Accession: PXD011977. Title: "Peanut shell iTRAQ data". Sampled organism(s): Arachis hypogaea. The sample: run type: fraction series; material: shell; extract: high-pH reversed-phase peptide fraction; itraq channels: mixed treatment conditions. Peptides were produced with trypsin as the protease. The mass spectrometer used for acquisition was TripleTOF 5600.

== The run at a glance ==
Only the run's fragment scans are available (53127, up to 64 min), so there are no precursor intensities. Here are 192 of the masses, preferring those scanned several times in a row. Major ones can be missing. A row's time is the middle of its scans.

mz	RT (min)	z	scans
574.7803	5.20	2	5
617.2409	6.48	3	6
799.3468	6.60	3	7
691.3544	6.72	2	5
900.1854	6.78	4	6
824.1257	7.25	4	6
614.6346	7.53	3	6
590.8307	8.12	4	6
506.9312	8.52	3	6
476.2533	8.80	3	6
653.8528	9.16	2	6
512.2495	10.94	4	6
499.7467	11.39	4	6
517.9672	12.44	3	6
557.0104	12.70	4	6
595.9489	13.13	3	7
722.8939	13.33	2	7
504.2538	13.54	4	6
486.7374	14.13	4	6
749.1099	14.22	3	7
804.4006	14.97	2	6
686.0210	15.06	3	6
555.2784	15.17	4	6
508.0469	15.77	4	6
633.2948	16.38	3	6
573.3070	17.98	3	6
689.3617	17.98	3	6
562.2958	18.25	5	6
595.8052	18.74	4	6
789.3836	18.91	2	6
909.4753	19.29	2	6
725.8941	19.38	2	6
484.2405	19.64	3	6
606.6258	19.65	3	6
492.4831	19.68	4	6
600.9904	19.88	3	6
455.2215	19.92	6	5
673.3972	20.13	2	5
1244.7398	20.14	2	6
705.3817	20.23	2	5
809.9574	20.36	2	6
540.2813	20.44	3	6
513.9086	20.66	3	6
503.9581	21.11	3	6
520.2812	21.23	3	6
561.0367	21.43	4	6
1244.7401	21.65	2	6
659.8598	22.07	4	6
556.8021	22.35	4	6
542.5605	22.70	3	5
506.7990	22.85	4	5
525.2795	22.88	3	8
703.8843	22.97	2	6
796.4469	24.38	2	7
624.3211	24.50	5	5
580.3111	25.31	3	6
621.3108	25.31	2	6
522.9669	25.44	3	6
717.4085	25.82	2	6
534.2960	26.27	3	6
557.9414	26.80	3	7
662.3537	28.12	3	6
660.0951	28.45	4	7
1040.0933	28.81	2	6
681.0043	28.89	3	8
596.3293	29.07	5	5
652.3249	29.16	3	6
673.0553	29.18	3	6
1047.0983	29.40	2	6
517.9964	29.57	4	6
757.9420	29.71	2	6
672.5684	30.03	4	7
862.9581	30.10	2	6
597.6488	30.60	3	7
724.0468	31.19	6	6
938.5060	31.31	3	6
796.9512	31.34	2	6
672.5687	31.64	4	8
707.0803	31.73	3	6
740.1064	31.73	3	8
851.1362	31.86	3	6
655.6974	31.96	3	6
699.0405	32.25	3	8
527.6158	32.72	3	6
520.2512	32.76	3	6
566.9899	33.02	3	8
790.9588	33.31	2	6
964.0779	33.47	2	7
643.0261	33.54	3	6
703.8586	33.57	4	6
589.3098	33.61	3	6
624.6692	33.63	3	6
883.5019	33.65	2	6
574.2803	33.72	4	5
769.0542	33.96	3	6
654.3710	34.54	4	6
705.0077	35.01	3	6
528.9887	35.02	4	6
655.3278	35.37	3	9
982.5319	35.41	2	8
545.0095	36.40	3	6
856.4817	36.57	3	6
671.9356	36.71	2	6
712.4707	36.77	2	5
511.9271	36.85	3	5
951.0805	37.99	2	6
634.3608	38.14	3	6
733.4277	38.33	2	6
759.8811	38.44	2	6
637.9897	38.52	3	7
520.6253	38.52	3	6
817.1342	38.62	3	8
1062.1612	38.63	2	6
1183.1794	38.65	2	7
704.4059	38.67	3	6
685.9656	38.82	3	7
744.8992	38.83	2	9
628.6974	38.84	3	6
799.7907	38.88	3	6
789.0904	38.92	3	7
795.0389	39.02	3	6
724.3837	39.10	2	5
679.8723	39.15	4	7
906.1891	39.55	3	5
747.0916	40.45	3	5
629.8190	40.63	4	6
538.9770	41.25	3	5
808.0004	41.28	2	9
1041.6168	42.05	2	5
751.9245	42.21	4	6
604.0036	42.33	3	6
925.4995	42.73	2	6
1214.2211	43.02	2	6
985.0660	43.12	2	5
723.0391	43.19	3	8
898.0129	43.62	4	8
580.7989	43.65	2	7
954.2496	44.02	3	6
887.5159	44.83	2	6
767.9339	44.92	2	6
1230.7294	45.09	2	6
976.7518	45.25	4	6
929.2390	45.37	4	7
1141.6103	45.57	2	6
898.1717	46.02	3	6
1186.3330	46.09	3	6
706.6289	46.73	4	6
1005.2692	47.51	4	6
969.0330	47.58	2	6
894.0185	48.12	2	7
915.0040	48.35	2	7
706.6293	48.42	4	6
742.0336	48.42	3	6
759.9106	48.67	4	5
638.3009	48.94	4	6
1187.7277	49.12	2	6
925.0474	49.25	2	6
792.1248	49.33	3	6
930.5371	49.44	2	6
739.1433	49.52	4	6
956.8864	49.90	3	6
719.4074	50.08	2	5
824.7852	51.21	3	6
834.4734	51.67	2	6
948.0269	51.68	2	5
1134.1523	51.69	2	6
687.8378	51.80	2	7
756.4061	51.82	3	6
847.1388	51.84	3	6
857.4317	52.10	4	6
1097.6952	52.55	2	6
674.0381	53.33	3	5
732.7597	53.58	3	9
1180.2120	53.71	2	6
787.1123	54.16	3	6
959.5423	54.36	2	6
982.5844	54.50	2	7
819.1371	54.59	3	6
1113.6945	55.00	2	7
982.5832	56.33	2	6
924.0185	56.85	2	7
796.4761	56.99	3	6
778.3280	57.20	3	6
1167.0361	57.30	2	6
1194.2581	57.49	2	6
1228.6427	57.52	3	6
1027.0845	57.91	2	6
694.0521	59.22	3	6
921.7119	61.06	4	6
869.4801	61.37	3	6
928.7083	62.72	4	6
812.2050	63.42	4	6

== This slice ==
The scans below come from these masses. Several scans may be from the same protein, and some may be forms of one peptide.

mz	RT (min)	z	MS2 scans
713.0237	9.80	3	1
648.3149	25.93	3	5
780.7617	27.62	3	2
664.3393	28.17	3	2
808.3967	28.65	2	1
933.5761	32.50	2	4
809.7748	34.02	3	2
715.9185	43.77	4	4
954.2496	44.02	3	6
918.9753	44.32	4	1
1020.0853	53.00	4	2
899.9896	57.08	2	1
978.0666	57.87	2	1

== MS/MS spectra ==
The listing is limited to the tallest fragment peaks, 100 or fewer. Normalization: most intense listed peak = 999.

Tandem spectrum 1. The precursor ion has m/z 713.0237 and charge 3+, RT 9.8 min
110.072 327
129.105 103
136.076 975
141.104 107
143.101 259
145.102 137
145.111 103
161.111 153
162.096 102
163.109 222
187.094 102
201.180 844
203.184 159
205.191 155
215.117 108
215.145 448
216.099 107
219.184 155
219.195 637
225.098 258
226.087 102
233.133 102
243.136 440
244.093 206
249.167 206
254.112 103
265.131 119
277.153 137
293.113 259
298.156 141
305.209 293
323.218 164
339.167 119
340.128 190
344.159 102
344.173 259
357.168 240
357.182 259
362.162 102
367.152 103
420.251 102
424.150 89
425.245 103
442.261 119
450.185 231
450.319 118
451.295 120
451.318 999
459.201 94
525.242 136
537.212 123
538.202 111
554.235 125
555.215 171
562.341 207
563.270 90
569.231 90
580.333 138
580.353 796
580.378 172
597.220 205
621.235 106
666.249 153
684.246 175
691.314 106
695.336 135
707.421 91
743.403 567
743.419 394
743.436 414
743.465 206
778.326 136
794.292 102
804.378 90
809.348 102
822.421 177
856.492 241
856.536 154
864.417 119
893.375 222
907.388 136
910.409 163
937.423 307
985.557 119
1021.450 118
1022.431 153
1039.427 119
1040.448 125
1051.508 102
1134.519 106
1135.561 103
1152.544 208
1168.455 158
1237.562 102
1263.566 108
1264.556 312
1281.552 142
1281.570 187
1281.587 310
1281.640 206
Peptide matches:
  IENLQSHDNTEIYEK[iTRAQ8plex] - confident
From: IBB domain-containing protein (Ahy_A09g044801, A0A445BKU3)
Identified fragments: 451.318 y1; 580.353 y2; 743.419 y3; 856.492 y4; 985.557 y5; 243.136 b2; 357.182 b3; 822.421 b7; 937.423 b8; 1152.544 b10; 1281.570 b11; 562.341 y2-H2O; 420.251 y4-NH3^2; 339.167 b3-H2O; 1134.519 b10-H2O; 1263.566 b11-H2O; 1264.556 b11-NH3; 110.072 imm H; 136.076 imm Y

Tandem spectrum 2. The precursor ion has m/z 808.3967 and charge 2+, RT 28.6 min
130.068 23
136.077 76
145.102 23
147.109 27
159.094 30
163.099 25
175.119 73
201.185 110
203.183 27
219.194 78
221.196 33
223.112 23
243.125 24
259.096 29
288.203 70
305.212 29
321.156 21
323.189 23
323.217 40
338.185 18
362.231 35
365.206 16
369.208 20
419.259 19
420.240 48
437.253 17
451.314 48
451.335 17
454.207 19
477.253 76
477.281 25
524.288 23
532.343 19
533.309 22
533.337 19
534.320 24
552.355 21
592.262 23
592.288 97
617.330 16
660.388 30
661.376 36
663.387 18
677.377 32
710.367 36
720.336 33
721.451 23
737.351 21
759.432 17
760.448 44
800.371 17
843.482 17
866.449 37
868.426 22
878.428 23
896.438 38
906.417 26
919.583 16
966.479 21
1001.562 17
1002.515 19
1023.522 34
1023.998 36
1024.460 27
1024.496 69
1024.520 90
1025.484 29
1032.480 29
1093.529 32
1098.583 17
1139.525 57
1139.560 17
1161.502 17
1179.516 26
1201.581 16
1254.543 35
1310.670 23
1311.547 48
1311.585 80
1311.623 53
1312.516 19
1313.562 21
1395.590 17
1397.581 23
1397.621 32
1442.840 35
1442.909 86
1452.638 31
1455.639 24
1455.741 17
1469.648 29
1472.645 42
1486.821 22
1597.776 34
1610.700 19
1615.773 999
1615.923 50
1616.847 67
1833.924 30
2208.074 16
Peptide matches:
  [iTRAQ8plex]-GDDQWWSVYR - confident
From: Dipeptidylpeptidase IV N-terminal domain-containing protein (Ahy_A07g033768, A0A445CA43)
Identified fragments: 175.119 y1; 338.185 y2; 437.253 y3; 524.288 y4; 710.367 y5; 896.438 y6; 1024.496 y7; 1139.525 y8; 1254.543 y9; 362.231 b1; 477.253 b2; 592.288 b3; 720.336 b4; 906.417 b5; 1179.516 b7; 321.156 y2-NH3; 878.428 y6-H2O; 1615.773 prec; 136.077 imm Y; 159.094 imm W; 305.212 whole tag

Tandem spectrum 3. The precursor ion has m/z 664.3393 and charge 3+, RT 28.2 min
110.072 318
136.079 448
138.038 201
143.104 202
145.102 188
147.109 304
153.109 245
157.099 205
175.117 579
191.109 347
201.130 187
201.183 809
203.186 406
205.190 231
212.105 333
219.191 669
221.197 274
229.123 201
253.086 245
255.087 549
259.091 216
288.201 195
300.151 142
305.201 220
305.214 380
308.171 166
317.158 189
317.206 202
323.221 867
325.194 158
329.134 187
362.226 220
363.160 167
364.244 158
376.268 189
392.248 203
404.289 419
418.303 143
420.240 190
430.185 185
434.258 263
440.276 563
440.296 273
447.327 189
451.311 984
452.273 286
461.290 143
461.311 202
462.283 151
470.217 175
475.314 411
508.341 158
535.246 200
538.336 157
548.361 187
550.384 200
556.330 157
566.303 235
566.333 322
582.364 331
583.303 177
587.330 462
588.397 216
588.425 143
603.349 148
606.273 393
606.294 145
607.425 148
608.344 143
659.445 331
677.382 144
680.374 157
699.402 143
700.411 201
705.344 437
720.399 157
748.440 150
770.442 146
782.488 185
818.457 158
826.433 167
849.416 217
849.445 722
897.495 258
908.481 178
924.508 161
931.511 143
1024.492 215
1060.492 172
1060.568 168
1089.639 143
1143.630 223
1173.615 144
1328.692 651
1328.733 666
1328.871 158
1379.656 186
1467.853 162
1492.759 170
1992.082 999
Peptide matches:
  [iTRAQ8plex]-FNPGEPNLLVASASDR - probable
From: DDB1- and CUL4-associated factor 13 (Ahy_B07g088042, A0A444YDI7)
Identified fragments: 175.117 y1; 535.246 y5; 606.294 y6; 705.344 y7; 931.511 y9; 1328.692 y13; 452.273 b1; 566.333 b2; 720.399 b4; 849.445 b5; 1173.615 b8; 538.336 a2; 305.214 whole tag

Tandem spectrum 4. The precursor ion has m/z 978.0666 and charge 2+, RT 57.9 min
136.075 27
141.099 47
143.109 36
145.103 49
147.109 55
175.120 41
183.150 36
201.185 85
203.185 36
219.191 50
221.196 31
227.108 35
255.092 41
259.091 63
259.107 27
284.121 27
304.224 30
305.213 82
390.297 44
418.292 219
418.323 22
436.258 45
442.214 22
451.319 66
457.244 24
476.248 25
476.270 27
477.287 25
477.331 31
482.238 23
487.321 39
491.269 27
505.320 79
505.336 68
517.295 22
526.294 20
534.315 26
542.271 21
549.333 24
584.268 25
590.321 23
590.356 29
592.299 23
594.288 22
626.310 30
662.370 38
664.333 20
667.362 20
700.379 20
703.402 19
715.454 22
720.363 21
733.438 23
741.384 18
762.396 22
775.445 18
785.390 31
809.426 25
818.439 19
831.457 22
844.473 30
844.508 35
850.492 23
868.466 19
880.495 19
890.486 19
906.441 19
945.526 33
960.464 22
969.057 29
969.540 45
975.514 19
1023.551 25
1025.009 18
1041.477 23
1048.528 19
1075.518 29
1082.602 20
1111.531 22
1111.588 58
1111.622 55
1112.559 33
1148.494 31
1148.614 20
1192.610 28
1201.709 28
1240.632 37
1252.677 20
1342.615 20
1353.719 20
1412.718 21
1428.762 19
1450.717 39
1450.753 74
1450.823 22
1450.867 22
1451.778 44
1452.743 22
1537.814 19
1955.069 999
Peptide matches:
  [iTRAQ8plex]-ISPIEPFLFGFVER - confident
From: Transcription factor IIIC 90kDa subunit N-terminal domain-containing protein (Ahy_A02g007696, A0A445EDD6)
Identified fragments: 175.120 y1; 1111.588 y9; 1240.632 y10; 1353.719 y11; 1450.753 y12; 1537.814 y13; 418.292 b1; 505.336 b2; 715.454 b4; 844.508 b5; 1201.709 b8; 487.321 b2-H2O; 390.297 a1; 477.331 a2; 969.057 prec-H2O^2; 969.540 prec-NH3^2; 305.213 whole tag

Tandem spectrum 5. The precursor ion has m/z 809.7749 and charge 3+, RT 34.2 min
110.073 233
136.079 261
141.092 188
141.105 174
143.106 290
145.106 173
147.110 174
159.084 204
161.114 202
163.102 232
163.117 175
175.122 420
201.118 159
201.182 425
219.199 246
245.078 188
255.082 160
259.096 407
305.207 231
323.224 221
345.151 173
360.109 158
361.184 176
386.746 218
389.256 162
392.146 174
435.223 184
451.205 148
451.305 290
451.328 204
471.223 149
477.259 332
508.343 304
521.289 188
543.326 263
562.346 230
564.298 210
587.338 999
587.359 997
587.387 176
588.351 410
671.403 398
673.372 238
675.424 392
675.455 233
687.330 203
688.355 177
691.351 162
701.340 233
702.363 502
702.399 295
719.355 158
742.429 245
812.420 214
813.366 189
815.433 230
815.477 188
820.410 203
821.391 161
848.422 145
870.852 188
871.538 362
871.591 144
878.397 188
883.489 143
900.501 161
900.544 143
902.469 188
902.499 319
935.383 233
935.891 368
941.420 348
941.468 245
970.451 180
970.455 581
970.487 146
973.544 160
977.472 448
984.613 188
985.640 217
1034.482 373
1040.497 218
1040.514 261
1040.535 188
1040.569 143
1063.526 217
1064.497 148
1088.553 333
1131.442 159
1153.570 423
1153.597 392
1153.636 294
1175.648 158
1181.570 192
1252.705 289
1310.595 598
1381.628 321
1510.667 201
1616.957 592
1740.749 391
Peptide matches:
  [iTRAQ8plex]-SEYQEVLVFQSAAYGK[iTRAQ8plex] - probable
From: PABS domain-containing protein (Ahy_A08g038052, A0A445BSI1)
Identified fragments: 508.343 y2; 671.403 y3; 742.429 y4; 900.501 y6; 1175.648 y8; 521.289 b2; 812.420 b4; 941.468 b5; 1040.514 b6; 1153.597 b7; 883.489 y6-NH3

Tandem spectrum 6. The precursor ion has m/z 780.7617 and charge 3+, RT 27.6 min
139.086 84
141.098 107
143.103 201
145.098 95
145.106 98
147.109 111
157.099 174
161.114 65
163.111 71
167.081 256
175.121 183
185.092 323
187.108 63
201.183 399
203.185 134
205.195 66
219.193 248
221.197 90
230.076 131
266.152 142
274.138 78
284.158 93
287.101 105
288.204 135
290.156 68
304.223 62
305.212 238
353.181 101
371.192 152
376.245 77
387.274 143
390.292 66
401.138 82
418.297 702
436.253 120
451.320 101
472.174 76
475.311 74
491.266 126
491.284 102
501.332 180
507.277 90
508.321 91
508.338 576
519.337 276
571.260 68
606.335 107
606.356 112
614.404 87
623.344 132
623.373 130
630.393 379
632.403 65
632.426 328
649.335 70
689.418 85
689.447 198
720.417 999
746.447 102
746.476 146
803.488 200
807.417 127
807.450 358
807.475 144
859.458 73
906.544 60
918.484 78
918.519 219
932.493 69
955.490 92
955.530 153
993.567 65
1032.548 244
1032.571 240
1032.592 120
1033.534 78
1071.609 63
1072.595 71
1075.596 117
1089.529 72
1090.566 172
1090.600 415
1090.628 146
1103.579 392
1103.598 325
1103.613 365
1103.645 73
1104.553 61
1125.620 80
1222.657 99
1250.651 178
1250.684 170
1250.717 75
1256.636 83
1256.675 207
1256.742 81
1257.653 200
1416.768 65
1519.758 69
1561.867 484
Peptide matches:
  [iTRAQ8plex]-LTLGGGN[Deamidated]NAFPSVSPDGK[iTRAQ8plex] - probable
From: Dipeptidylpeptidase IV N-terminal domain-containing protein (Ahy_A07g033768, A0A445CA43)
Identified fragments: 451.320 y1; 508.338 y2; 623.373 y3; 720.417 y4; 807.450 y5; 1090.600 y8; 418.297 b1; 519.337 b2; 632.426 b3; 689.447 b4; 746.476 b5; 803.488 b6; 918.519 b7; 1032.571 b8; 1103.598 b9; 606.335 y3-NH3; 1072.595 y8-H2O; 1519.758 y12-H2O; 501.332 b2-H2O; 1075.596 a9; 230.076 internal GGN[Deamidated]; 274.138 internal SVS; 284.158 internal PSV; 371.192 internal PSVS; 305.212 whole tag

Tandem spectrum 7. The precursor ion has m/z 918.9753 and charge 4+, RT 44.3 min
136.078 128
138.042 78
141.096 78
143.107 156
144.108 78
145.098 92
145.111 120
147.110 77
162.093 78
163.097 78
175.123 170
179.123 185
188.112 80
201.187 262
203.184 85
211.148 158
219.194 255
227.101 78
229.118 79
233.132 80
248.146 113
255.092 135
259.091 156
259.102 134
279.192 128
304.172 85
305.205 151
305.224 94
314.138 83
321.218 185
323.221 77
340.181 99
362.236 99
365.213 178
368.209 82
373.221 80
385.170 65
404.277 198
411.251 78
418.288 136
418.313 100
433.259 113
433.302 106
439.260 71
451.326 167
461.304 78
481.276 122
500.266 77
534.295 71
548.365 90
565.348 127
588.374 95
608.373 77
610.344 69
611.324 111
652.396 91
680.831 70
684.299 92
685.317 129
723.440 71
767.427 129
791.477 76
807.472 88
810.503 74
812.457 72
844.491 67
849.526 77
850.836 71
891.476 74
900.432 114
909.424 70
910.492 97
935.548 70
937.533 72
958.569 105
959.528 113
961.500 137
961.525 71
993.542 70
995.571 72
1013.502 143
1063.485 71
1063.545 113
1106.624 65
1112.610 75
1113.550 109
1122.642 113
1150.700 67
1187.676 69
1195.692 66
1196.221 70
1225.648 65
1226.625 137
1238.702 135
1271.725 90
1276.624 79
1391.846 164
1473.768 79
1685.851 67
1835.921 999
Peptide matches: unassigned

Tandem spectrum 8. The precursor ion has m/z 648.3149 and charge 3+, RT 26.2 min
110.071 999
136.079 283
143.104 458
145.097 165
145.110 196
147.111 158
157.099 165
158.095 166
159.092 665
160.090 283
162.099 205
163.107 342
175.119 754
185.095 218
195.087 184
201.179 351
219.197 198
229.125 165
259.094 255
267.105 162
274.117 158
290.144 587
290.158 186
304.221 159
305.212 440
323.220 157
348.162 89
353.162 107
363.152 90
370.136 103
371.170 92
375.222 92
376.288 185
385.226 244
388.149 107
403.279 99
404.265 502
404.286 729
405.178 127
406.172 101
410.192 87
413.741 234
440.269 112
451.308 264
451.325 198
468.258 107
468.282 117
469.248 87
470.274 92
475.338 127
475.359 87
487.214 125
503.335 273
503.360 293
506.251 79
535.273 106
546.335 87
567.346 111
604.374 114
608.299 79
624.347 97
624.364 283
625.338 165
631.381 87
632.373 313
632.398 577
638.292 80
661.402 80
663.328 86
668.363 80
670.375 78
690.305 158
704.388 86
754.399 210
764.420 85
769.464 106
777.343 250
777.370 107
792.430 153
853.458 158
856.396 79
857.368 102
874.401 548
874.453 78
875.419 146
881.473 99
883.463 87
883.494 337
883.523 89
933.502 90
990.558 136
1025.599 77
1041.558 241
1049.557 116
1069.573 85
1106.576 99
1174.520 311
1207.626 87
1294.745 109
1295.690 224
Peptide matches:
  [iTRAQ8plex]-VVEHGGWPSWVDDR - confident
From: Dipeptidylpeptidase IV N-terminal domain-containing protein (Ahy_A07g033768, A0A445CA43)
Identified fragments: 175.119 y1; 290.144 y2; 405.178 y3; 777.343 y6; 874.401 y7; 1174.520 y10; 404.286 b1; 632.398 b3; 769.464 b4; 385.226 b4^2; 413.741 b5^2; 883.494 b6; 1069.573 b7; 158.095 y1-NH3; 388.149 y3-NH3; 487.214 y4-NH3; 856.396 y7-H2O; 857.368 y7-NH3; 376.288 a1; 475.359 a2; 353.162 internal WPS-H2O; 371.170 internal WPS; 110.071 imm H; 159.092 imm W; 305.212 whole tag

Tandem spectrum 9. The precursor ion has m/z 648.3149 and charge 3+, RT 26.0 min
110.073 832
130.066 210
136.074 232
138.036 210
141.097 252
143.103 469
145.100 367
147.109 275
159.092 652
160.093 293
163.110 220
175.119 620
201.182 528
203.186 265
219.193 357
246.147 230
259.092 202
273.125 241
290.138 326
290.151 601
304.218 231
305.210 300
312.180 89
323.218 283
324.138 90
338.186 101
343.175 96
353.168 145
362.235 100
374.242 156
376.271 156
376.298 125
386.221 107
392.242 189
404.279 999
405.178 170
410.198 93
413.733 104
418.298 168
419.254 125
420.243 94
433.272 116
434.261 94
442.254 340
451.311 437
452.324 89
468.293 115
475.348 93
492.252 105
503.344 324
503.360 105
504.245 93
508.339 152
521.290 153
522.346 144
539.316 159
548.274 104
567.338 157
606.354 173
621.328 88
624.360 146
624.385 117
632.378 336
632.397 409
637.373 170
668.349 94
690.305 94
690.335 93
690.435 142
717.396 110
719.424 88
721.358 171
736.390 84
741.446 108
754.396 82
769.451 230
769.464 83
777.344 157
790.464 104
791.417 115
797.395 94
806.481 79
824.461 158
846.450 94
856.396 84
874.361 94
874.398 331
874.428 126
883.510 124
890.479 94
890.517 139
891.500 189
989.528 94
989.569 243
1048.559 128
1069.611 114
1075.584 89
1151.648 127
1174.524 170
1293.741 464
Same precursor as scan 8 and at about the same time. The peaks in common include scan 8's b5^2, b6, y1, y2, y3, y6, y7 and y10.
Peptide matches:
  [iTRAQ8plex]-VVEHGGWPSWVDDR - confident
From: Dipeptidylpeptidase IV N-terminal domain-containing protein (Ahy_A07g033768, A0A445CA43)
Identified fragments: 175.119 y1; 290.151 y2; 405.178 y3; 504.245 y4; 777.344 y6; 874.398 y7; 1174.524 y10; 404.279 b1; 503.344 b2; 632.397 b3; 769.451 b4; 413.733 b5^2; 883.510 b6; 442.254 b6^2; 273.125 y2-NH3; 856.396 y7-H2O; 475.348 a2; 110.073 imm H; 159.092 imm W

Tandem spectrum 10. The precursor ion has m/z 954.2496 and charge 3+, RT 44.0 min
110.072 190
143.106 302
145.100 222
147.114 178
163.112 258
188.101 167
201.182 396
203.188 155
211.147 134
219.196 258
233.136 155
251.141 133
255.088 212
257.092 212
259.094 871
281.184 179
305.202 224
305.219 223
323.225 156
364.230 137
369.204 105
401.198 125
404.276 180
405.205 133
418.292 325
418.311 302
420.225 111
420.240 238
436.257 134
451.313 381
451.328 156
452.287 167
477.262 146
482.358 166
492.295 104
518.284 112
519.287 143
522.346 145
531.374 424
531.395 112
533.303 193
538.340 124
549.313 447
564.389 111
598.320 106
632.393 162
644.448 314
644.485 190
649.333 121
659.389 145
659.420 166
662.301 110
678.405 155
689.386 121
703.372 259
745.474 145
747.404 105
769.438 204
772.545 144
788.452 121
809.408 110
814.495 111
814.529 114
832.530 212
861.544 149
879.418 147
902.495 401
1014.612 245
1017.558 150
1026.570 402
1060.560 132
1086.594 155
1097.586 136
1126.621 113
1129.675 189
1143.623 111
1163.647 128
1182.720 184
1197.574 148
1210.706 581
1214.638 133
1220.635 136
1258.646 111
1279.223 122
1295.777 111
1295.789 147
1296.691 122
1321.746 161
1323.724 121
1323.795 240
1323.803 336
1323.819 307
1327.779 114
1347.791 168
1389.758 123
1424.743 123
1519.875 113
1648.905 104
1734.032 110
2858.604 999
Peptide matches:
  [iTRAQ8plex]-DLVLSHGALIPLLAQLNEHAK[iTRAQ8plex] - likely
  [iTRAQ8plex]-DLVLSHGALLPLLAQLNEHAK[iTRAQ8plex] - unlikely
The sequence fits with Ile and with Leu.
From: IBB domain-containing protein (Ahy_A09g044801, A0A445BKU3)
Identified fragments (best match): 451.313 y1; 522.346 y2; 659.420 y3; 788.452 y4; 902.495 y5; 1143.623 y7; 1327.779 y9; 769.438 y11^2; 420.240 b1; 632.393 b3; 745.474 b4; 1026.570 b7; 549.313 b8^2; 1210.706 b9; 1323.795 b10; 1126.621 y7-NH3; 1519.875 y11-H2O; 814.495 b5-H2O; 1295.789 a10; 110.072 imm H

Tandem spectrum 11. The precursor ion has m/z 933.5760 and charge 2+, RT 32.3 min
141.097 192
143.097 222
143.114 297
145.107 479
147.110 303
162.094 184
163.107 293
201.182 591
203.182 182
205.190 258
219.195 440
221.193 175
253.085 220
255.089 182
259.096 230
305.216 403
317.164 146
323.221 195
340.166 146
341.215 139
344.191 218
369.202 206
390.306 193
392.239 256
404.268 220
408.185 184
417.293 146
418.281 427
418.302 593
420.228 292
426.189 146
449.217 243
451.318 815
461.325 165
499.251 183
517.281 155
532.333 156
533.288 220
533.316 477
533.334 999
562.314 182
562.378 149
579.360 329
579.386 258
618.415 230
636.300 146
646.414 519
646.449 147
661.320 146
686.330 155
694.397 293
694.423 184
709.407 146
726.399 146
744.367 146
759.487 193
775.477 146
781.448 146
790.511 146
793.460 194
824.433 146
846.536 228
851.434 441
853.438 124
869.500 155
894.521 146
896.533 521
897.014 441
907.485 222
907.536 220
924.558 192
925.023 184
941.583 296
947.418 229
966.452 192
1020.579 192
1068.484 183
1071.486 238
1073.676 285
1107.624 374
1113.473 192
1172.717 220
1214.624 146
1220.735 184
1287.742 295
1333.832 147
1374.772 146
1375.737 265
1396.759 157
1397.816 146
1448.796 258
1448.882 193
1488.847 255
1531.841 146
Peptide matches:
  [iTRAQ8plex]-IDIISINVDQK[iTRAQ8plex] - confident
From: Dipeptidylpeptidase IV N-terminal domain-containing protein (Ahy_A07g033768, A0A445CA43)
Identified fragments: 451.318 y1; 579.386 y2; 694.397 y3; 793.460 y4; 1020.579 y6; 1107.624 y7; 1220.735 y8; 418.302 b1; 533.316 b2; 646.414 b3; 759.487 b4; 846.536 b5; 1172.717 b8; 1287.742 b9; 941.583 b6-H2O; 1397.816 b10-H2O; 390.306 a1; 618.415 a3; 924.558 prec-H2O^2

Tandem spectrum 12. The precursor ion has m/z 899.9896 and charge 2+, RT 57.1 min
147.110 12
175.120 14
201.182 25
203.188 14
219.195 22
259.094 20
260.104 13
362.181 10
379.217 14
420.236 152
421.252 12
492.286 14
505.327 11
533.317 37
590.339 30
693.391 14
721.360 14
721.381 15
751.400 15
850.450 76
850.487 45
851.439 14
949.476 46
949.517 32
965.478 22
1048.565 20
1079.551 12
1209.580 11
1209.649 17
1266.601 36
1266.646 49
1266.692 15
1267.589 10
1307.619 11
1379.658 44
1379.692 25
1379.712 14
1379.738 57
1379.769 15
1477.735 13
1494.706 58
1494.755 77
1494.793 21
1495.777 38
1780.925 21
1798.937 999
Peptide matches:
  [iTRAQ8plex]-DLGMLDVMQIFGR - confident
From: RNA helicase (Ahy_B10g105285, A0A444X7M2)
Identified fragments: 175.120 y1; 492.286 y4; 751.400 y6; 850.450 y7; 965.478 y8; 1209.580 y10; 1266.646 y11; 1379.712 y12; 420.236 b1; 533.317 b2; 590.339 b3; 721.381 b4; 949.476 b6; 1048.565 b7; 362.181 y3-NH3; 505.327 a2; 1798.937 prec

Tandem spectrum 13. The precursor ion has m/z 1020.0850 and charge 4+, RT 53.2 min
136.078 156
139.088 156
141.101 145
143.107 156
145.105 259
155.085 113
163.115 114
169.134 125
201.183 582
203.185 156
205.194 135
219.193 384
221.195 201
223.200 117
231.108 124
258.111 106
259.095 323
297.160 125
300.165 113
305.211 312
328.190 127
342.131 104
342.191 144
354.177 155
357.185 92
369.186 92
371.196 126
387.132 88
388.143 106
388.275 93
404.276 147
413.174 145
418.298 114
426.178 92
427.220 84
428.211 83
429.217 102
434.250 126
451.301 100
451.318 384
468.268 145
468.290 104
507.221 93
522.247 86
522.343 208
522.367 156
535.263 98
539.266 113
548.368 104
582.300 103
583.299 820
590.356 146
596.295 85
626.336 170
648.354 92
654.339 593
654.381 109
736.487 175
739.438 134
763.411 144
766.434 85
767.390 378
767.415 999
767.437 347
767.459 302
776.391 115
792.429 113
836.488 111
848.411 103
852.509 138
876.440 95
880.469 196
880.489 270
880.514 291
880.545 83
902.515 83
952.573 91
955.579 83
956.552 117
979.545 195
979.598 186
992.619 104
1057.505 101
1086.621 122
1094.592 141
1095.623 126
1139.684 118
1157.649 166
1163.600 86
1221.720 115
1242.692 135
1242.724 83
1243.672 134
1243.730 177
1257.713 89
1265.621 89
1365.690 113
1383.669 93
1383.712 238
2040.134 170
Peptide matches:
  [iTRAQ8plex]-YDAIIVDSSDPVGPAQELVEK[iTRAQ8plex]PFFDTIAK[iTRAQ8plex] - probable
From: PABS domain-containing protein (Ahy_A08g038052, A0A445BSI1)
Identified fragments: 451.318 y1; 522.343 y2; 736.487 y4; 1242.692 y8; 902.515 y10^2; 468.268 b1; 583.299 b2; 654.339 b3; 767.415 b4; 880.514 b5; 1094.592 b7; 1383.712 b10; 1163.600 b8-H2O; 1365.690 b10-H2O; 626.336 a3; 852.509 a5; 354.177 internal GPAQ; 507.221 internal PFFD; 136.078 imm Y; 305.211 whole tag

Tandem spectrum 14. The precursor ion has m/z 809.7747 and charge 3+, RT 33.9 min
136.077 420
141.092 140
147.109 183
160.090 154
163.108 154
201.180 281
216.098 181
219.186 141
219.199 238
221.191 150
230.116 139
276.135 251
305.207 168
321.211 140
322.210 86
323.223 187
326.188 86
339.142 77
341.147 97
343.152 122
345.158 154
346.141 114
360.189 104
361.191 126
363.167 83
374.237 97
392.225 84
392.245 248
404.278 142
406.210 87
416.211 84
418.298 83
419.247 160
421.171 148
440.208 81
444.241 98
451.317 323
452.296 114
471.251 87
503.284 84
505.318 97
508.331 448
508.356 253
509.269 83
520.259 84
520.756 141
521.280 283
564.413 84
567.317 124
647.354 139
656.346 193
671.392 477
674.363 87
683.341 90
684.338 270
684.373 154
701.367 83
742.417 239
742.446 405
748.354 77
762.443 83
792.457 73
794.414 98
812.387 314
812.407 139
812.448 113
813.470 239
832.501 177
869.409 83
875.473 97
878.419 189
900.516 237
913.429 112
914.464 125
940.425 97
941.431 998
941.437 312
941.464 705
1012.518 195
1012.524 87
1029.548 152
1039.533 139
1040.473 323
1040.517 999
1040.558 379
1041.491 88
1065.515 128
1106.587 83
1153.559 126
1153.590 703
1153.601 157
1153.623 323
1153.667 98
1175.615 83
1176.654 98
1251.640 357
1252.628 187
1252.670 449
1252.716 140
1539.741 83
Same precursor as scan 5 and at about the same time. Shared peaks include that scan's b4, b5, b6, b7, y2, y3, y4 and y6.
Peptide matches:
  [iTRAQ8plex]-SEYQEVLVFQSAAYGK[iTRAQ8plex] - confident
From: PABS domain-containing protein (Ahy_A08g038052, A0A445BSI1)
Identified fragments: 451.317 y1; 508.331 y2; 671.392 y3; 742.446 y4; 813.470 y5; 900.516 y6; 1175.615 y8; 392.245 b1; 521.280 b2; 684.338 b3; 812.407 b4; 941.464 b5; 1040.517 b6; 1153.601 b7; 1252.670 b8; 503.284 b2-H2O; 794.414 b4-H2O; 656.346 a3; 1012.524 a6; 363.167 internal FQS; 421.171 internal EYQ; 136.077 imm Y

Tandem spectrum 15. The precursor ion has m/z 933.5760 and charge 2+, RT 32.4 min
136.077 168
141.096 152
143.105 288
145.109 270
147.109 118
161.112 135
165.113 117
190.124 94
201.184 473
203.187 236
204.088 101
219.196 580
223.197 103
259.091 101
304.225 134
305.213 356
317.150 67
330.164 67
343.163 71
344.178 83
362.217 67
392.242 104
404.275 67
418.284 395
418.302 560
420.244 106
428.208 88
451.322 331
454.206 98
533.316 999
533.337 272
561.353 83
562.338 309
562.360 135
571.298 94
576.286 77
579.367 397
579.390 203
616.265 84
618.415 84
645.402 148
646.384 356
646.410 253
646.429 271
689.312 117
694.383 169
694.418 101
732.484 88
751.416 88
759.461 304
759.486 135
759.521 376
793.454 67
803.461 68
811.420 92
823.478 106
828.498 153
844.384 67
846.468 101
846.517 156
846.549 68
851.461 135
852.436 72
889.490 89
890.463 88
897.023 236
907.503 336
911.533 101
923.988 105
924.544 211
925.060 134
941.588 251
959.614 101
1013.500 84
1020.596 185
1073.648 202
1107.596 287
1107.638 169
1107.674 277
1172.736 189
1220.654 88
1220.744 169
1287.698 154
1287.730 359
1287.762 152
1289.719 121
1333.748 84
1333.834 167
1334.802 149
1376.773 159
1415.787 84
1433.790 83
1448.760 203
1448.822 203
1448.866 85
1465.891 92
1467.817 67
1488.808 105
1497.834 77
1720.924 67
The same precursor as scan 11 and at about the same time. The peaks in common include that scan's b3, b4, b5, b8, b9, y1, y6 and y7.
Peptide matches:
  [iTRAQ8plex]-IDIISINVDQK[iTRAQ8plex] - confident
From: Dipeptidylpeptidase IV N-terminal domain-containing protein (Ahy_A07g033768, A0A445CA43)
Identified fragments: 451.322 y1; 579.367 y2; 907.503 y5; 1020.596 y6; 1107.638 y7; 1448.822 y10; 418.302 b1; 533.316 b2; 646.410 b3; 759.486 b4; 846.517 b5; 959.614 b6; 1073.648 b7; 1172.736 b8; 1287.762 b9; 1415.787 b10; 562.360 y2-NH3; 889.490 y5-H2O; 828.498 b5-H2O; 941.588 b6-H2O; 618.415 a3; 924.544 prec-H2O^2; 925.060 prec-NH3^2; 305.213 whole tag

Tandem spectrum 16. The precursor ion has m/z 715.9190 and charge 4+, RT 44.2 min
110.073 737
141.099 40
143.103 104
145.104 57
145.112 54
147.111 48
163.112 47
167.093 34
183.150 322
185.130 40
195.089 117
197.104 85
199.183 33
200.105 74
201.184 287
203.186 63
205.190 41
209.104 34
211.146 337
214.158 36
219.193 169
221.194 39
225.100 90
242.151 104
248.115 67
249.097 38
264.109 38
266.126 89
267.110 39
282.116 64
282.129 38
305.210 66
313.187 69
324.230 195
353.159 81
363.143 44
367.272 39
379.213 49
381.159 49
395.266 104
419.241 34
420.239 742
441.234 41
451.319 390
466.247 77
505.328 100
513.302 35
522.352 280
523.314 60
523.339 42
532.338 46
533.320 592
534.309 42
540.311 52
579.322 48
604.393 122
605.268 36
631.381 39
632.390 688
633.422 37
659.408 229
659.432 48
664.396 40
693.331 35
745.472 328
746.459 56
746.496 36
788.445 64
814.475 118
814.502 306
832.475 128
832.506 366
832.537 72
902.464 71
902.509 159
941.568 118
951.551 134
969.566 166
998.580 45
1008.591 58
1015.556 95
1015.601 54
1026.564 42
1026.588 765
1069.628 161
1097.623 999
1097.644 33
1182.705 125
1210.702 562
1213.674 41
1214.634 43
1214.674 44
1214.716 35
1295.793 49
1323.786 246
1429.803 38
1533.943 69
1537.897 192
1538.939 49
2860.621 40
Peptide matches:
  [iTRAQ8plex]-DLVLSHGALIPLLAQLNEHAK[iTRAQ8plex] - likely
  [iTRAQ8plex]-DLVLSHGALLPLLAQLNEHAK[iTRAQ8plex] - unlikely
The sequence fits with Ile and with Leu.
From: IBB domain-containing protein (Ahy_A09g044801, A0A445BKU3)
Identified fragments (best match): 451.319 y1; 522.352 y2; 659.408 y3; 788.445 y4; 902.509 y5; 1015.601 y6; 1214.674 y8; 664.396 y9^2; 1537.897 y11; 513.302 y11^3; 631.381 y15^3; 814.502 y20^3; 420.239 b1; 533.320 b2; 632.390 b3; 745.472 b4; 832.506 b5; 969.566 b6; 1026.588 b7; 1097.623 b8; 1210.702 b9; 1323.786 b10; 1533.943 b12; 951.551 b6-H2O; 1008.591 b7-H2O; 540.311 b8-H2O^2; 505.328 a2; 604.393 a3; 941.568 a6; 1069.628 a8; 1182.705 a9; 1295.793 a10; 167.093 internal HG-CO; 195.089 internal HG; 200.105 internal AQ; 209.104 internal HA; 242.151 internal QL; 249.097 internal EH-H2O; 266.126 internal HGA; 267.110 internal EH; 313.187 internal LAQ; 324.230 internal LIP; 395.266 internal ALIP; 110.073 imm H; 305.210 whole tag

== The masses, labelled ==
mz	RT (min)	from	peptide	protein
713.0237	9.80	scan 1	IENLQSHDNTEIYEK[iTRAQ8plex]	IBB domain-containing protein (A0A445BKU3)
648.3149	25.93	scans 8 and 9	[iTRAQ8plex]-VVEHGGWPSWVDDR	Dipeptidylpeptidase IV N-terminal domain-containing protein (A0A445CA43)
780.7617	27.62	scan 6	[iTRAQ8plex]-LTLGGGN[Deamidated]NAFPSVSPDGK[iTRAQ8plex]	Dipeptidylpeptidase IV N-terminal domain-containing protein (A0A445CA43)
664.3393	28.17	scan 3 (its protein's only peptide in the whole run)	[iTRAQ8plex]-FNPGEPNLLVASASDR	DDB1- and CUL4-associated factor 13 (A0A444YDI7) (rests on one peptide)
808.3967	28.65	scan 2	[iTRAQ8plex]-GDDQWWSVYR	Dipeptidylpeptidase IV N-terminal domain-containing protein (A0A445CA43)
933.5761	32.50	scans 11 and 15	[iTRAQ8plex]-IDIISINVDQK[iTRAQ8plex]	Dipeptidylpeptidase IV N-terminal domain-containing protein (A0A445CA43)
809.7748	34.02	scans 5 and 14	[iTRAQ8plex]-SEYQEVLVFQSAAYGK[iTRAQ8plex]	PABS domain-containing protein (A0A445BSI1)
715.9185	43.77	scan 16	[iTRAQ8plex]-DLVLSHGALIPLLAQLNEHAK[iTRAQ8plex] (I or L uncertain)	IBB domain-containing protein (A0A445BKU3)
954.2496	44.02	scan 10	[iTRAQ8plex]-DLVLSHGALIPLLAQLNEHAK[iTRAQ8plex] (I or L uncertain)	IBB domain-containing protein (A0A445BKU3)
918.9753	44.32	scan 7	no label	-
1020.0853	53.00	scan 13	[iTRAQ8plex]-YDAIIVDSSDPVGPAQELVEK[iTRAQ8plex]PFFDTIAK[iTRAQ8plex]	PABS domain-containing protein (A0A445BSI1)
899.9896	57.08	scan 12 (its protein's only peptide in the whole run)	[iTRAQ8plex]-DLGMLDVMQIFGR	RNA helicase (A0A444X7M2) (rests on one peptide)
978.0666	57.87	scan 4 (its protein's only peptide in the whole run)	[iTRAQ8plex]-ISPIEPFLFGFVER	Transcription factor IIIC 90kDa subunit N-terminal domain-containing protein (A0A445EDD6) (rests on one peptide)

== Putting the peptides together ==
- Scans 1, 10 and 16: 2 peptides of IBB domain-containing protein (Ahy_A09g044801, A0A445BKU3). These scans cover residues 196-216 and 473-487 of its 1183 residues.
- Scans 2, 6, 8, 9, 11 and 15: 4 peptides of Dipeptidylpeptidase IV N-terminal domain-containing protein (Ahy_A07g033768, A0A445CA43). These scans cover residues 252-265, 273-282, 473-483 and 490-507 of its 702 residues.
- Scans 5, 13 and 14: 2 peptides of PABS domain-containing protein (Ahy_A08g038052, A0A445BSI1). These scans cover residues 95-110 and 217-245 of its 362 residues.